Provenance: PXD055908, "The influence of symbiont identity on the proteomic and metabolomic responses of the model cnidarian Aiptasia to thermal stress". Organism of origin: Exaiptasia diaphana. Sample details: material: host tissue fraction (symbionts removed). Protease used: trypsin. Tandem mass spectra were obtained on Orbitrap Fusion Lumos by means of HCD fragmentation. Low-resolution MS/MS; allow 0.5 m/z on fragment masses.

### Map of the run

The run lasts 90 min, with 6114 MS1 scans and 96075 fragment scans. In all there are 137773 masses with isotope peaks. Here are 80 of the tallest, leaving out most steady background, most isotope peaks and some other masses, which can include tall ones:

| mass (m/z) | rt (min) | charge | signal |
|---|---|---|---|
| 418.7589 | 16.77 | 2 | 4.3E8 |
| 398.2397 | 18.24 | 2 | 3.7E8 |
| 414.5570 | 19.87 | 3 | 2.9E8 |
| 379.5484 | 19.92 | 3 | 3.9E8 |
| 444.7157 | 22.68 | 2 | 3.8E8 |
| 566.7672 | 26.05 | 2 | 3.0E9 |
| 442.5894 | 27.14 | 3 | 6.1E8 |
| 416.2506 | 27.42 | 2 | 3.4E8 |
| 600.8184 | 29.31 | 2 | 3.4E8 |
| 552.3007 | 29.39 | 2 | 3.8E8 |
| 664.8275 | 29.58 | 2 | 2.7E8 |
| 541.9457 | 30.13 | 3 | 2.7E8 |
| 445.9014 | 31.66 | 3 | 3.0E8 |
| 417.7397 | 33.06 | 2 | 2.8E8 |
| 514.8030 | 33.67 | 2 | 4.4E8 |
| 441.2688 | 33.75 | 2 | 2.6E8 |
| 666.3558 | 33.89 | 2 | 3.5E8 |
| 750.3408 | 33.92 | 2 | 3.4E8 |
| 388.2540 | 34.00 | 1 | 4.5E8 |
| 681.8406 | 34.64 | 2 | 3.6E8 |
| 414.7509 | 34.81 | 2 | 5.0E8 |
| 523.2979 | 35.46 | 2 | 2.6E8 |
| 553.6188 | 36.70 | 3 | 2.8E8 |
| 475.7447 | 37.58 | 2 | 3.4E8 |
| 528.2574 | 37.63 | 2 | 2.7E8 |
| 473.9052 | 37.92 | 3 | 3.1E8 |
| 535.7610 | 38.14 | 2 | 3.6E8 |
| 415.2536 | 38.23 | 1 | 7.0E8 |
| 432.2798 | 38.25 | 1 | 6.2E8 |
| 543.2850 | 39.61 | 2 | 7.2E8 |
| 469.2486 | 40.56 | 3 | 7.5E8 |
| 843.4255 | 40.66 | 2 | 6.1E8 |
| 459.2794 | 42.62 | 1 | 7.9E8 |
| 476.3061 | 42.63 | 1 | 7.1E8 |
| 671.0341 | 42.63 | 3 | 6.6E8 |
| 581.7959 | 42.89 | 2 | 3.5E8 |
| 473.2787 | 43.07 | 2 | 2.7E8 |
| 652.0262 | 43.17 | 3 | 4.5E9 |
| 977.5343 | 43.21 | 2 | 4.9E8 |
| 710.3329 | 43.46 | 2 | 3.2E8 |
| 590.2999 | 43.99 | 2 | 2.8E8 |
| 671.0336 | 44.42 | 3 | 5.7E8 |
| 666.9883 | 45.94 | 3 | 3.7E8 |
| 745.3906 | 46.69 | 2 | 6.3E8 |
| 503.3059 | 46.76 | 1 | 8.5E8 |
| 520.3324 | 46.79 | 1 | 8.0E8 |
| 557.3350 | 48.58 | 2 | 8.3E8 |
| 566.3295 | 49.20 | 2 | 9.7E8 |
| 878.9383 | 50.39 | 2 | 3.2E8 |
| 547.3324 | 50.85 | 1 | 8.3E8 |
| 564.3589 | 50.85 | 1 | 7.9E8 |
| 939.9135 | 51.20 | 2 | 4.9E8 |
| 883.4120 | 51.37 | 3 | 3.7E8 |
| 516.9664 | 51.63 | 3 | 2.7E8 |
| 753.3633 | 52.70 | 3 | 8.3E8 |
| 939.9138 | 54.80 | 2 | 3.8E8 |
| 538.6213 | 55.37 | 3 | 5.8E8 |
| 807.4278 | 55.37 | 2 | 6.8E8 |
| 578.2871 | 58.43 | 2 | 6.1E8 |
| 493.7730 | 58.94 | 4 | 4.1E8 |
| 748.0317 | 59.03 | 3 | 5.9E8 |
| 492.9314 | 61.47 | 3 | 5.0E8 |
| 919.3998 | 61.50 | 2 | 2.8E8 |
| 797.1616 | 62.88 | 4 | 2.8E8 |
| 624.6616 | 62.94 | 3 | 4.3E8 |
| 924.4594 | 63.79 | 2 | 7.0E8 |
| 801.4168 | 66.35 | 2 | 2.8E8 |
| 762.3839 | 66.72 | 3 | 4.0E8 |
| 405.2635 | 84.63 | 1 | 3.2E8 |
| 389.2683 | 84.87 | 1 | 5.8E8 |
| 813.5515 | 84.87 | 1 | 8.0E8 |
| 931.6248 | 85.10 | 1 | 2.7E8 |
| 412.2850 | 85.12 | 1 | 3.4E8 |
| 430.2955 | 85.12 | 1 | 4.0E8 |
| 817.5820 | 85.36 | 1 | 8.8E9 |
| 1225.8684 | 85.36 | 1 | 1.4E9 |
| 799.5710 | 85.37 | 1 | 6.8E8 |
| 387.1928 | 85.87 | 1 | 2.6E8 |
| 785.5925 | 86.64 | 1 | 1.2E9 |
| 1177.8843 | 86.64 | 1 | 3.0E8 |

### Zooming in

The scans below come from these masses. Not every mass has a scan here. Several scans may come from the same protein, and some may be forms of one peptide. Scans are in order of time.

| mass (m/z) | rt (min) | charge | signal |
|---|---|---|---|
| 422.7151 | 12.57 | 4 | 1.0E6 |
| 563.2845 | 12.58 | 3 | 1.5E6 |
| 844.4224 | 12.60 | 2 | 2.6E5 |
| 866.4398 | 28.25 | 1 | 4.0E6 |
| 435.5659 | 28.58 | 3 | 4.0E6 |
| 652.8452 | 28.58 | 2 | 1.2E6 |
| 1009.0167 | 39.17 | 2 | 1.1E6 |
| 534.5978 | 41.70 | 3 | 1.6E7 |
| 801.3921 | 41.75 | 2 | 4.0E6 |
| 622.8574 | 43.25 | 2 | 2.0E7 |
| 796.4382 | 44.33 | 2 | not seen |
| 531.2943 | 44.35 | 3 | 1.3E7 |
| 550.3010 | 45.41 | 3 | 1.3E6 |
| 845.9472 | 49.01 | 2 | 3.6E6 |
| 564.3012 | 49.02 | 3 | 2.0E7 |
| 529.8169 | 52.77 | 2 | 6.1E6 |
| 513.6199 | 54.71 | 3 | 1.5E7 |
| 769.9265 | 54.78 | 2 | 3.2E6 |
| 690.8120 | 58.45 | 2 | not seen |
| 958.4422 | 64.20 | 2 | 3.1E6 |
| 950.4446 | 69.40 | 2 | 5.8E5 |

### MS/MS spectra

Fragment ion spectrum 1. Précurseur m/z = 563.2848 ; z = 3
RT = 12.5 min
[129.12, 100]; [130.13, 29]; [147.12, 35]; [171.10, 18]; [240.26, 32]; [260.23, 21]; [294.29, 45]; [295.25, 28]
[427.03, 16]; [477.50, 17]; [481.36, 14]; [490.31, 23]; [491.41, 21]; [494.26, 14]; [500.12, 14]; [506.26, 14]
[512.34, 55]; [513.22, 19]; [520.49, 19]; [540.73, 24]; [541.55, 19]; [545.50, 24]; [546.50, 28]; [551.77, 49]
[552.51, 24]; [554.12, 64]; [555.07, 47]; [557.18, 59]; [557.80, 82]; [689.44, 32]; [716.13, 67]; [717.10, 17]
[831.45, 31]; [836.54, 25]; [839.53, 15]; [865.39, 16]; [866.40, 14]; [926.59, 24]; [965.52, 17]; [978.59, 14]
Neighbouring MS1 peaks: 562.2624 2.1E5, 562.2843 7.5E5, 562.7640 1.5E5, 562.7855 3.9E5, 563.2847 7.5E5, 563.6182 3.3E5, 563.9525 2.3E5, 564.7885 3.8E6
Possible peptides:
1. EKAEKHEFQAEVSR: highly likely
Source protein: Histidine kinase/HSP90-like ATPase domain-containing protein (A0A913XNS9)
Marked peaks:
- y12 2+, 716.13
- y9 2+, 551.77
- y6, 689.44
- b2-H2O, 240.26
- y7, 836.54
- y4, 490.31
- y13 3+, 520.49
- y8, 965.52
- b7 2+, 427.03

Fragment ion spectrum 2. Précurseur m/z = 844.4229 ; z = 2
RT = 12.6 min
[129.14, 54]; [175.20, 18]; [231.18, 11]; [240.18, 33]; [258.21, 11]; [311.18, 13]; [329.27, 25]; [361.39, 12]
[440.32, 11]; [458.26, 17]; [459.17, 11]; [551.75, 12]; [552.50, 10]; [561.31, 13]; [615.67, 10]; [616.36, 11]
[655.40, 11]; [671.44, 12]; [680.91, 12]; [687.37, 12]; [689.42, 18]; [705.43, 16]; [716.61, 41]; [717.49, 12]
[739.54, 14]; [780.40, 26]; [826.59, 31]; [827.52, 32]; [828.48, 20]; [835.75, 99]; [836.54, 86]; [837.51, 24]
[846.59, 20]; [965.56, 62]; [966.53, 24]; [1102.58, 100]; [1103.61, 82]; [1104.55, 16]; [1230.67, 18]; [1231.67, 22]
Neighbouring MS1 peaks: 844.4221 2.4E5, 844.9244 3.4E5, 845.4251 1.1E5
The same neutral mass as scan 1, at another charge and at about the same time. Recurring here: that scan's y6, y8 and y9 2+.
Possible peptides:
1. EKAEKHEFQAEVSR: almost certain
Source protein: Histidine kinase/HSP90-like ATPase domain-containing protein (A0A913XNS9)
Marked peaks:
- y9, 1102.58
- precursor-H2O 2+, 835.75
- y9 M+1, 1103.61
- y8, 965.56
- b2-H2O, 240.18
- b3, 329.27
- y8 M+1, 966.53
- y1, 175.20
- y10, 1230.67
- y6, 689.42
- b4, 458.26
- b6-H2O, 705.43
- b3-H2O, 311.18
- y5, 561.31
- y3, 361.39
- y6-H2O or y11-H2O 2+, 671.44
- y9 2+, 551.75
- b4-H2O, 440.32
- b2, 258.21

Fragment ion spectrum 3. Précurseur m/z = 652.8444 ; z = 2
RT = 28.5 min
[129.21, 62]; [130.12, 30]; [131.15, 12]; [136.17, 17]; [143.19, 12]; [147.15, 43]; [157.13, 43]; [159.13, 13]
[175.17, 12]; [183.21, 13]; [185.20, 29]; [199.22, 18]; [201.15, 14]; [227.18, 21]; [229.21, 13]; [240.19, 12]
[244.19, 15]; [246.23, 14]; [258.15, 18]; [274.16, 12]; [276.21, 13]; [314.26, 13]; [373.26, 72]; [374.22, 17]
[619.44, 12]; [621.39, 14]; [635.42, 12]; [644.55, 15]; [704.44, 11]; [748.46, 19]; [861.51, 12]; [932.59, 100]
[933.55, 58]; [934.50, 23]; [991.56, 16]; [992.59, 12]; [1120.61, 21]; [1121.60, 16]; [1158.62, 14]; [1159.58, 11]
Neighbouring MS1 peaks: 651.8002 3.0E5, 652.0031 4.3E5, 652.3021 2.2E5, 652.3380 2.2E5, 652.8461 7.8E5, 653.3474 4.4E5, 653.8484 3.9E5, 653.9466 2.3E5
Possible peptides:
1. ALEAYRLDPEK: almost certain
Source protein: Serine hydroxymethyltransferase (A0A913XLG8)
Marked peaks:
- b8, 932.59
- y3, 373.26
- y1-H2O, 129.21
- b8 M+1, 933.55
- a2, 157.13
- y1, 147.15
- b2, 185.20
- y9, 1120.61
- y2-H2O, 258.15
- imm(Y), 136.17
- y3 M+1, 374.22
- y8, 991.56
- y9 M+1, 1121.60
- b10, 1158.62
- b3, 314.26
- y2, 276.21
- y8 M+1, 992.59
- b6, 704.44
- b10 M+1, 1159.58

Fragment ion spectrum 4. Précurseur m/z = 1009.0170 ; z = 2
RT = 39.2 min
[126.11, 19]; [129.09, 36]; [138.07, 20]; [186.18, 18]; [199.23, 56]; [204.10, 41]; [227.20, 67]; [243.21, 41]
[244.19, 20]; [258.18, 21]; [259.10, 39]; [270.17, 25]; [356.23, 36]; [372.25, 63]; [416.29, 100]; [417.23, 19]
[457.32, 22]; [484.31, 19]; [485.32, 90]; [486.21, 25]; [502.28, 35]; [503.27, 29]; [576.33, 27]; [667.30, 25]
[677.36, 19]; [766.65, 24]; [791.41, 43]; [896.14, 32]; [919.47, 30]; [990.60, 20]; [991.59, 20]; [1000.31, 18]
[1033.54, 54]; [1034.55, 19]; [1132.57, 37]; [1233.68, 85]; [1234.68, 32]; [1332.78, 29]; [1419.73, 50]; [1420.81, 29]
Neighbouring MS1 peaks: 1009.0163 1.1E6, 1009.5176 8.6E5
Possible peptides:
1. ILEEISVTVNKNTC(+57.02)PGDK: almost certain
Source protein: Serine hydroxymethyltransferase (A0A913XLG8)
Marked peaks:
- y4, 416.29
- b4, 485.32
- y11, 1233.68
- b2, 227.20
- a2, 199.23
- y9, 1033.54
- y13, 1419.73
- y7, 791.41
- y10, 1132.57
- b3, 356.23
- y1-H2O, 129.09
- y11 M+1, 1234.68
- y16 2+, 896.14
- y8, 919.47
- y12, 1332.78
- y13 M+1, 1420.81
- y5, 576.33
- b6-H2O or y12 2+, 667.30
- b4 M+1, 486.21
- a4, 457.32
- y6, 677.36
- y4 M+1, 417.23
- y9 M+1, 1034.55
- precursor-H2O 2+, 1000.31

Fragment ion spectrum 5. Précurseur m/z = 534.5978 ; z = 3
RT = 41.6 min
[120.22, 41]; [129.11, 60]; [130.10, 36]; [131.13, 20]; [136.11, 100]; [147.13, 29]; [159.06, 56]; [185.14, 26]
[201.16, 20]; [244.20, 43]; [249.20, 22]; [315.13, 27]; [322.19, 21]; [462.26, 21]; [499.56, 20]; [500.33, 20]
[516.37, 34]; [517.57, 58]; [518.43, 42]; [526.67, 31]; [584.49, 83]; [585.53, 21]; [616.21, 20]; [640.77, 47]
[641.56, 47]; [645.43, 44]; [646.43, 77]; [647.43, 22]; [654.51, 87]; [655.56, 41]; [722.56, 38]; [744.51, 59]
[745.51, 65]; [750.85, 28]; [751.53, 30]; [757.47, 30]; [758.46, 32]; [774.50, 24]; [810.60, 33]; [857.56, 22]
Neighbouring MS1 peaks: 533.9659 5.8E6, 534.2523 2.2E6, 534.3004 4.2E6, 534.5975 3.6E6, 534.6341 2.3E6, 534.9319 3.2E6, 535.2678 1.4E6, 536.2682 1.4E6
Possible peptides:
1. TGYIDYDKLAESAR: almost certain
Source protein: Serine hydroxymethyltransferase (A0A913XLG8)
Marked peaks:
- imm(Y), 136.11
- y10 2+, 584.49
- y6, 646.43
- b2, 159.06
- y11 2+, 640.77
- y12 2+, 722.56
- y13 2+, 750.85
- y3-H2O, 315.13
- y7, 774.50
- y6 M+1, 647.43
- b3, 322.19
- y4, 462.26

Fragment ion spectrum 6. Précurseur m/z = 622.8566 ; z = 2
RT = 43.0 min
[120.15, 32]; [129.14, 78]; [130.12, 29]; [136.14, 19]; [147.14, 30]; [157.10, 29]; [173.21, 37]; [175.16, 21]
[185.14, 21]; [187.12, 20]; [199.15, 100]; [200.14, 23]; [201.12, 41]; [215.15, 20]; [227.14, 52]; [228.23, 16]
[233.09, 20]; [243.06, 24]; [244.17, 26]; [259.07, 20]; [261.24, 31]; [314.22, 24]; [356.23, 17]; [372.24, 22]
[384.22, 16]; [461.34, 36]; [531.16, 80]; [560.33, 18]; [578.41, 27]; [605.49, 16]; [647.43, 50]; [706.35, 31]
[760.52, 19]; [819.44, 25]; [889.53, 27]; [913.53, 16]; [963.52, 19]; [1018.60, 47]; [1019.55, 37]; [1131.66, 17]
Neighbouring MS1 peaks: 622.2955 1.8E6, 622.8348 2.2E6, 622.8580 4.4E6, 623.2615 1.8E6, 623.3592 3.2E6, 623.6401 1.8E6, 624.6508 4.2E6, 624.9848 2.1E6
Compared with scan 4, this peptide measures about 772.32 Da lighter. Recurring here: that scan's b2 and b3. Moved by the same mass: that scan's y8 to 147.14 (y1 here), y9 to 261.24 (y2 here), y11 to 461.34 (y4 here), y12 to 560.33 (y5 here), y13 to 647.43 (y6 here).
Possible peptides:
1. ILEEISVTVNK: almost certain
Source protein: Serine hydroxymethyltransferase (A0A913XLG8)
Marked peaks:
- a2, 199.15
- y1-H2O, 129.14
- b2, 227.14
- y6, 647.43
- y9, 1018.60
- y9 M+1, 1019.55
- y4, 461.34
- y2, 261.24
- y1, 147.14
- y8, 889.53
- y2-NH3, 244.17
- y7, 760.52
- y5, 560.33
- b3, 356.23
- y10, 1131.66

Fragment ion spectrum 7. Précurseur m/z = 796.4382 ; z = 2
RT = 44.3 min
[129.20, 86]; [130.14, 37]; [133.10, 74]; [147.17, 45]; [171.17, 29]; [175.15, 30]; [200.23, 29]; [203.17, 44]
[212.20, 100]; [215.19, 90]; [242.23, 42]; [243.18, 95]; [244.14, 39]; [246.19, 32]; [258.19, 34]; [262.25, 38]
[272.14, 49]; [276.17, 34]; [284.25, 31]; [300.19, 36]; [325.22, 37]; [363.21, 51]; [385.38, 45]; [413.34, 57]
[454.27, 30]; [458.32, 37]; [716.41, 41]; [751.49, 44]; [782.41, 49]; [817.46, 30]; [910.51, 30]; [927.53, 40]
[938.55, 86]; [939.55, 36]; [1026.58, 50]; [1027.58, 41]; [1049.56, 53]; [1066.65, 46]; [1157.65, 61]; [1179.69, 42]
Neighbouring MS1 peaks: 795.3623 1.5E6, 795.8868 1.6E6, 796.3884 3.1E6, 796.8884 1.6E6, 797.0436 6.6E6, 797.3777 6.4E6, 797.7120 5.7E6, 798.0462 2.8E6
Possible peptides:
1. LGLEIQGVSGTDFKK: almost certain
Source protein: Serine hydroxymethyltransferase (A0A913XLG8)
Marked peaks:
- y9, 938.55
- b4, 413.34
- y7, 782.41
- y10, 1066.65
- y1, 147.17
- y11, 1179.69
- y9 M+1, 939.55
- b3, 284.25
- b2, 171.17

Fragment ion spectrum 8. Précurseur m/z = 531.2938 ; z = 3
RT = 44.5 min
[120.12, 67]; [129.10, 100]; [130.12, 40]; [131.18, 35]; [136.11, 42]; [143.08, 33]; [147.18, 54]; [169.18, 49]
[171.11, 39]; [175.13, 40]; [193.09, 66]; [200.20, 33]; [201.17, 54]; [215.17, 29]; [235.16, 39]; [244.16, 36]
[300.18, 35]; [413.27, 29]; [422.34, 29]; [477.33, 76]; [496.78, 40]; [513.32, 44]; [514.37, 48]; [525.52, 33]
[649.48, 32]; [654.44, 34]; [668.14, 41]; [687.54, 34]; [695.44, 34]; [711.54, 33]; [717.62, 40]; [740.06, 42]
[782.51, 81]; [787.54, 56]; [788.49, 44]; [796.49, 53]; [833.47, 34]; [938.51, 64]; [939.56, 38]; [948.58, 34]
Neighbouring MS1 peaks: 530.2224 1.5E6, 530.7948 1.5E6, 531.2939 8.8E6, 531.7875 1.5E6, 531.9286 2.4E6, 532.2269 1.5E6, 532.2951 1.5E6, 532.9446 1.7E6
Same neutral mass as scan 7, at another charge and at about the same time. Recurring here: scan 7's b2, b4, y1, y7 and y9.
Possible peptides:
1. LGLEIQGVSGTDFKK: almost certain
Source protein: Serine hydroxymethyltransferase (A0A913XLG8)
Marked peaks:
- y1-H2O, 129.10
- y7, 782.51
- imm(F), 120.12
- y9, 938.51
- y1, 147.18
- y14 2+, 740.06
- b2, 171.11
- y9 M+1, 939.56
- y6, 695.44
- b6, 654.44
- a2, 143.08
- precursor-H2O 3+, 525.52
- y13 2+ or b7, 711.54
- b4, 413.27
- y3, 422.34

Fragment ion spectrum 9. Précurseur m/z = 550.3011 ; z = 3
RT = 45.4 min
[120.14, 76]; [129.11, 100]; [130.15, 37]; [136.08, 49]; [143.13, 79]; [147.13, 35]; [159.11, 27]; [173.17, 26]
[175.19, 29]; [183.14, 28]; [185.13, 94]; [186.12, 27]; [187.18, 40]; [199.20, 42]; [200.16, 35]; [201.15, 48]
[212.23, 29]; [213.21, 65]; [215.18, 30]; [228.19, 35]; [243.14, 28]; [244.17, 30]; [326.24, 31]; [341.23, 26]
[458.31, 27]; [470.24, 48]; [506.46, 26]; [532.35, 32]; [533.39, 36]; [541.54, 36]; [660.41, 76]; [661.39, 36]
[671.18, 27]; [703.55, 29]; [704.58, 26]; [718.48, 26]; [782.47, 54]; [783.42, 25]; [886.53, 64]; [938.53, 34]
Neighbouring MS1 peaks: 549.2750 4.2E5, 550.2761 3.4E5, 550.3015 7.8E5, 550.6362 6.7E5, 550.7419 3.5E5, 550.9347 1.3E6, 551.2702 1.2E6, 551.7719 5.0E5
Compared with scan 7, this peptide measures about 57.02 Da heavier. Recurring here: that scan's y1, y7 and y9. Moved by the same mass: that scan's b2 to 228.19, b3 to 341.23.
Possible peptides:
1. (+57.02)-LGLEIQGVSGTDFKK: more likely than not
Source protein: Serine hydroxymethyltransferase (A0A913XLG8), if the peptide is right
Marked peaks:
- y1-H2O, 129.11
- a1, 143.13
- imm(F), 120.14
- y7, 782.47
- b4 or y9 2+, 470.24
- b2, 228.19
- y1, 147.13
- y9, 938.53
- b10 2+, 506.46
- b3, 341.23
- y7 M+1, 783.42

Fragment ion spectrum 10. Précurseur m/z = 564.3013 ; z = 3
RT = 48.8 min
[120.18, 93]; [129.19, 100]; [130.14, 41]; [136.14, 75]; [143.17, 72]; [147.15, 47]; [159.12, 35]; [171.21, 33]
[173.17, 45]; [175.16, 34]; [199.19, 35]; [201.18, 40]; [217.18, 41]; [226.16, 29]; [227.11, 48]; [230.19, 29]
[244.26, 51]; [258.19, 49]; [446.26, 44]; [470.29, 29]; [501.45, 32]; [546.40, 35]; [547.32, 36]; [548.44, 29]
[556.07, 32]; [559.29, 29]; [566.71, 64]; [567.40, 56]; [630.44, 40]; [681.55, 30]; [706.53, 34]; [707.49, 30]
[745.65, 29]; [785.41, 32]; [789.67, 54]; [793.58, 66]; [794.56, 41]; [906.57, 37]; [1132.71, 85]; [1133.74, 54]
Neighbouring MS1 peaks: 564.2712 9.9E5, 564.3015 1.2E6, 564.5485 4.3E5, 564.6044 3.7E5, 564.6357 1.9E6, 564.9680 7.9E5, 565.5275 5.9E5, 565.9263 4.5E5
Possible peptides:
1. LSENDPEIYEILKK: almost certain
Source protein: Serine hydroxymethyltransferase (A0A913XLG8)
Marked peaks:
- y9, 1132.71
- imm(Y), 136.14
- y6, 793.58
- y9 2+, 566.71
- y13 2+, 789.67
- y9 M+1, 1133.74
- y1, 147.15
- a2, 173.17
- y6 M+1, 794.56
- y5, 630.44
- b2, 201.18
- y7, 906.57
- y4, 501.45
- b7, 785.41
- y11 2+, 681.55
- b5, 559.29
- y12 2+, 745.65

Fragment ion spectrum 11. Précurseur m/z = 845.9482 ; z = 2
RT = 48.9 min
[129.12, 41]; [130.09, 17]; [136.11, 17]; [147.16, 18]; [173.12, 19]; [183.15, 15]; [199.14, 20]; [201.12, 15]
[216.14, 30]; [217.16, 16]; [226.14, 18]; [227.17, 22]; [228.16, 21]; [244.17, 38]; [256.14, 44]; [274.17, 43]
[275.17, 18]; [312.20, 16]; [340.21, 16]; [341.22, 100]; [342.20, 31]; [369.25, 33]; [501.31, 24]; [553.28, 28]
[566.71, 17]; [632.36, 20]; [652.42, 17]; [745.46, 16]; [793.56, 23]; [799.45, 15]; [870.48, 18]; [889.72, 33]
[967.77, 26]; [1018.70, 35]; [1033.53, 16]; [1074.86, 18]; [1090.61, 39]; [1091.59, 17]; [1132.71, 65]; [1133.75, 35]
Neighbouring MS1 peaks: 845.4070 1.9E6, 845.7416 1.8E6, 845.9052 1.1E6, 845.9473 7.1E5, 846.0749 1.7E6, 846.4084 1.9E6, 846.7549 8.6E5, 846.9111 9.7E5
The same neutral mass as scan 10, in a different charge state and at about the same time. Recurring here: scan 10's b2, y1, y4, y6 and y9.
Possible peptides:
1. LSENDPEIYEILKK: highly likely
Source protein: Serine hydroxymethyltransferase (A0A913XLG8)
Marked peaks:
- y9, 1132.71
- y1-H2O, 129.12
- y9 M+1, 1133.75
- y4, 501.31
- y6, 793.56
- a2, 173.12
- a8, 870.48
- y1, 147.16
- imm(Y), 136.11
- b3-H2O, 312.20
- a9, 1033.53
- b2-H2O, 183.15
- b2, 201.12

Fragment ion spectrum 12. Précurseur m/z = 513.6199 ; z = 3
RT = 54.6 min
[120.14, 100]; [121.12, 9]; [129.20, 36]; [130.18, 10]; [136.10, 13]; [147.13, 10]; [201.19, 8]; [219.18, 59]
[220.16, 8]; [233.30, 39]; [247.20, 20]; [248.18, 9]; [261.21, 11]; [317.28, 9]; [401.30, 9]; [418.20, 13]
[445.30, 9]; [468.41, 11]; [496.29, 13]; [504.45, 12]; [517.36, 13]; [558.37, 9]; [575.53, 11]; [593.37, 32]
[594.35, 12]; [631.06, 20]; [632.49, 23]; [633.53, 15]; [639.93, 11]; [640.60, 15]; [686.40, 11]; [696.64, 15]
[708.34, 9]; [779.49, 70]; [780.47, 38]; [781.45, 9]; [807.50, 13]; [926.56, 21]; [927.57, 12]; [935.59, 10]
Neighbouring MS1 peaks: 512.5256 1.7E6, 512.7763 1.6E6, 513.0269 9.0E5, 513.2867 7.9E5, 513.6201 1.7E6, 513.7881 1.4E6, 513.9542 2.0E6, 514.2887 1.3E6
Possible peptides:
1. FLETLKVDPFTTK: almost certain
Source protein: Serine hydroxymethyltransferase (A0A913XLG8)
Marked peaks:
- imm(F), 120.14
- a2, 233.30
- y1-H2O, 129.20
- y5, 593.37
- y11-H2O 2+, 631.06
- y12 2+, 696.64
- y4, 496.29
- y7, 807.50
- y5 M+1, 594.35
- y11 2+, 639.93
- y10 2+, 575.53
- b2, 261.21
- y8 2+, 468.41
- y8, 935.59
- y1, 147.13
- y6, 708.34

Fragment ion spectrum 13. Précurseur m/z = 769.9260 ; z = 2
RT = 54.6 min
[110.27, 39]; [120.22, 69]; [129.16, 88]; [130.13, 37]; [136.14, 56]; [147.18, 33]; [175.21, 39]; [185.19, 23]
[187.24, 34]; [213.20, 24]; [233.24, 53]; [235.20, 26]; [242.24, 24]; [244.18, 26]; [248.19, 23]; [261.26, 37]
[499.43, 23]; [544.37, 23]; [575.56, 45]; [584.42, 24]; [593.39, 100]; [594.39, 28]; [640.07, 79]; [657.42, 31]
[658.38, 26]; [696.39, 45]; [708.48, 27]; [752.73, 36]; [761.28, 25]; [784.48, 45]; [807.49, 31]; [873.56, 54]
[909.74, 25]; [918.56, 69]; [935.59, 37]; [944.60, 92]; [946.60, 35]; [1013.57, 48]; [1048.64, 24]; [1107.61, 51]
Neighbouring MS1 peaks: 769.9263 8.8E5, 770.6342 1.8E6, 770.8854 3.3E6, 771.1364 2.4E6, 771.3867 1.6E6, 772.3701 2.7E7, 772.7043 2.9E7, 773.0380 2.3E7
Same neutral mass as scan 12, in a different charge state and at about the same time. Shared peaks include scan 12's y1, y5, y6, y7, y8, y10 2+, y11 2+ and y12 2+.
Possible peptides:
1. FLETLKVDPFTTK: almost certain
Source protein: Serine hydroxymethyltransferase (A0A913XLG8)
Marked peaks:
- y5, 593.39
- y1-H2O, 129.16
- y11 2+, 640.07
- a2, 233.24
- y10 2+, 575.56
- y12 2+, 696.39
- y8, 935.59
- b2, 261.26
- b8, 946.60
- y1, 147.18
- y7, 807.49
- y5 M+1, 594.39
- y6, 708.48
- b2-NH3, 244.18
- precursor-H2O 2+, 761.28
- y9, 1048.64
- y2, 248.19

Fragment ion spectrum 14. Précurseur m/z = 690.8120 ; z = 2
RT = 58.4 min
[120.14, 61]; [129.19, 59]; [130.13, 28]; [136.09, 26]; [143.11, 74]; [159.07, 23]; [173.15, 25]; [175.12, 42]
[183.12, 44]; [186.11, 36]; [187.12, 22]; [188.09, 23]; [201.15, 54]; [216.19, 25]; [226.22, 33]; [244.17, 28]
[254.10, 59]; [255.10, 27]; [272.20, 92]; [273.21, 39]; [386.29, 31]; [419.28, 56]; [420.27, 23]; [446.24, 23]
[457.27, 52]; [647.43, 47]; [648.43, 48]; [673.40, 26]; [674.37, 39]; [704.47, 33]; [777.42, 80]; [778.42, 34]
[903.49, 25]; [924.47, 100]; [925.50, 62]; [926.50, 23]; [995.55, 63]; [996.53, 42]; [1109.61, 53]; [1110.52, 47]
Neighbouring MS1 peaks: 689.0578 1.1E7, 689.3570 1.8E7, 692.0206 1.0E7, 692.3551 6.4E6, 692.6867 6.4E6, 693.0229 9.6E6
Possible peptides:
1. (+42.01)-ASANAFENDFPR: almost certain
Source protein: Serine hydroxymethyltransferase (A0A913XLG8)
Marked peaks:
- y7, 924.47
- y2 or b3, 272.20
- y6, 777.42
- y8, 995.55
- y7 M+1, 925.50
- imm(F), 120.14
- b3-H2O or y2-H2O, 254.10
- y3, 419.28
- b2, 201.15
- y9, 1109.61
- b5, 457.27
- y5, 648.43
- y9 M+1, 1110.52
- b2-H2O, 183.12
- y8 M+1, 996.53
- y1, 175.12
- y6 M+1, 778.42
- b4, 386.29
- a3, 244.17
- a2, 173.15

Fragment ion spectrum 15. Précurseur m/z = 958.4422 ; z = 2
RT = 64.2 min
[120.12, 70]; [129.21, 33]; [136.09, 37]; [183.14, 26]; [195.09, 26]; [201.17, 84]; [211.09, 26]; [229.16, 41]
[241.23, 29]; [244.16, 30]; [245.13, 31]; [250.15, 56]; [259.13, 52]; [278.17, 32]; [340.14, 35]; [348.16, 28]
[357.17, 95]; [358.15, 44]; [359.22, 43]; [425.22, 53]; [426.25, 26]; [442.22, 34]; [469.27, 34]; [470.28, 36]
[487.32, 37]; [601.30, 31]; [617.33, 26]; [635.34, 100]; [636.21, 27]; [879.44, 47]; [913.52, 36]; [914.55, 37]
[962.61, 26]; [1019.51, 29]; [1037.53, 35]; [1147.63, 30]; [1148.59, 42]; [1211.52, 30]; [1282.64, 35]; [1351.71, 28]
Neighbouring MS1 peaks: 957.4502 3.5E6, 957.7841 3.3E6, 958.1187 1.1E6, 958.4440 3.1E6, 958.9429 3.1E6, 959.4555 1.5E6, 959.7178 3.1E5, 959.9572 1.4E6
Possible peptides:
1. EVEEFAGKFPM(+15.99)PGSDIF: highly likely
Source protein: Serine hydroxymethyltransferase (A0A913XLG8)
Marked peaks:
- y6, 635.34
- a2, 201.17
- imm(F), 120.12
- y8, 879.44
- b2, 229.16
- b4, 487.32
- b3-H2O, 340.14
- y12, 1282.64
- b9, 1037.53
- b4-H2O, 469.27
- y11, 1211.52
- b9-H2O, 1019.51
- y6 M+1, 636.21
- b2-H2O, 211.09
- y6-H2O, 617.33

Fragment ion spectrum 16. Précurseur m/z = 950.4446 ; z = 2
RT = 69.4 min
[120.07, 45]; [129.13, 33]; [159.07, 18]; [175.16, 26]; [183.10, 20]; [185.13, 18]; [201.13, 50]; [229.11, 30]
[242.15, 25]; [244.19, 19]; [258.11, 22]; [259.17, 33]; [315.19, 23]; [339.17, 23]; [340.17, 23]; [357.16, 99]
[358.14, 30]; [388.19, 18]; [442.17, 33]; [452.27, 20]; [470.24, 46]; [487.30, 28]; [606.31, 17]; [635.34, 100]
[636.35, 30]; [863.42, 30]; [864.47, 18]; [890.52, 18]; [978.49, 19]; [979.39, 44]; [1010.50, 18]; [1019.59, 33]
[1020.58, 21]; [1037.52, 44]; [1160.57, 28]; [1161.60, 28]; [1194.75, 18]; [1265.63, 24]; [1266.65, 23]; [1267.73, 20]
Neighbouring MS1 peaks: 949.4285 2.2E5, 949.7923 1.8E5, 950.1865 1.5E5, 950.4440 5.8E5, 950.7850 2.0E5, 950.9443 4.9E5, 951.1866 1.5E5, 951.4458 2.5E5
Compared with scan 15, this peptide measures about 16.00 Da lighter. The peaks in common include that scan's b2, b4, b9 and y6. Moved by the same mass: that scan's y8 to 863.42, y12 to 1266.65.
Possible peptides:
1. EVEEFAGKFPMPGSDIF: highly likely
Source protein: Serine hydroxymethyltransferase (A0A913XLG8)
Marked peaks:
- y6, 635.34
- a2, 201.13
- imm(F), 120.07
- b9, 1037.52
- b9-H2O, 1019.59
- y6 M+1, 636.35
- y8, 863.42
- b2, 229.11
- b4, 487.30
- b11, 1265.63
- y12, 1266.65
- b9-H2O M+1, 1020.58
- y12 M+1, 1267.73
- b8, 890.52
- y9, 1010.50
- y8 M+1, 864.47
- a5, 606.31

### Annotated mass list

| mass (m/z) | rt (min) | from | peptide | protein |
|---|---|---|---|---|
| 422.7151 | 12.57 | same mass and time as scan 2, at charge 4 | EKAEKHEFQAEVSR | Histidine kinase/HSP90-like ATPase domain-containing protein (A0A913XNS9) |
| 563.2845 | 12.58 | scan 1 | EKAEKHEFQAEVSR | Histidine kinase/HSP90-like ATPase domain-containing protein (A0A913XNS9) |
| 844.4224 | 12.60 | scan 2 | EKAEKHEFQAEVSR | Histidine kinase/HSP90-like ATPase domain-containing protein (A0A913XNS9) |
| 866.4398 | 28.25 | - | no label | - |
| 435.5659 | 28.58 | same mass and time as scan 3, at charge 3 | ALEAYRLDPEK | Serine hydroxymethyltransferase (A0A913XLG8) |
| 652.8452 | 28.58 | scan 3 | ALEAYRLDPEK | Serine hydroxymethyltransferase (A0A913XLG8) |
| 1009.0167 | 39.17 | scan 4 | ILEEISVTVNKNTC(+57.02)PGDK | Serine hydroxymethyltransferase (A0A913XLG8) |
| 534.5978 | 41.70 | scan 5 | TGYIDYDKLAESAR | Serine hydroxymethyltransferase (A0A913XLG8) |
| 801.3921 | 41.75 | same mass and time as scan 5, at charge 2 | TGYIDYDKLAESAR | Serine hydroxymethyltransferase (A0A913XLG8) |
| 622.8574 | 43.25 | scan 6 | ILEEISVTVNK | Serine hydroxymethyltransferase (A0A913XLG8) |
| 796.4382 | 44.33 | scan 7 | LGLEIQGVSGTDFKK | Serine hydroxymethyltransferase (A0A913XLG8) |
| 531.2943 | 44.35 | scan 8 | LGLEIQGVSGTDFKK | Serine hydroxymethyltransferase (A0A913XLG8) |
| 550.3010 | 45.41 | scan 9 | (+57.02)-LGLEIQGVSGTDFKK (uncertain) | Serine hydroxymethyltransferase (A0A913XLG8), if the peptide is right |
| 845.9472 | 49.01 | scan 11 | LSENDPEIYEILKK | Serine hydroxymethyltransferase (A0A913XLG8) |
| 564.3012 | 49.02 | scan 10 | LSENDPEIYEILKK | Serine hydroxymethyltransferase (A0A913XLG8) |
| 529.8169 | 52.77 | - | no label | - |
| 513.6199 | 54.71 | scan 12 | FLETLKVDPFTTK | Serine hydroxymethyltransferase (A0A913XLG8) |
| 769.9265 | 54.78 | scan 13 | FLETLKVDPFTTK | Serine hydroxymethyltransferase (A0A913XLG8) |
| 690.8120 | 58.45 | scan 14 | (+42.01)-ASANAFENDFPR | Serine hydroxymethyltransferase (A0A913XLG8) |
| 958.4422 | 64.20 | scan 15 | EVEEFAGKFPM(+15.99)PGSDIF | Serine hydroxymethyltransferase (A0A913XLG8) |
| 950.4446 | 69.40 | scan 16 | EVEEFAGKFPMPGSDIF | Serine hydroxymethyltransferase (A0A913XLG8) |

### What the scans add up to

- Scans 3, 4, 5, 6, 7, 8, 10, 11, 12, 13, 14, 15 and 16: 9 peptides of Serine hydroxymethyltransferase (A0A913XLG8). These scans cover residues 2-13, 18-31, 92-102, 170-183, 367-384, 422-449 and 456-472 of its 472 residues. Scan 9 may belong here too.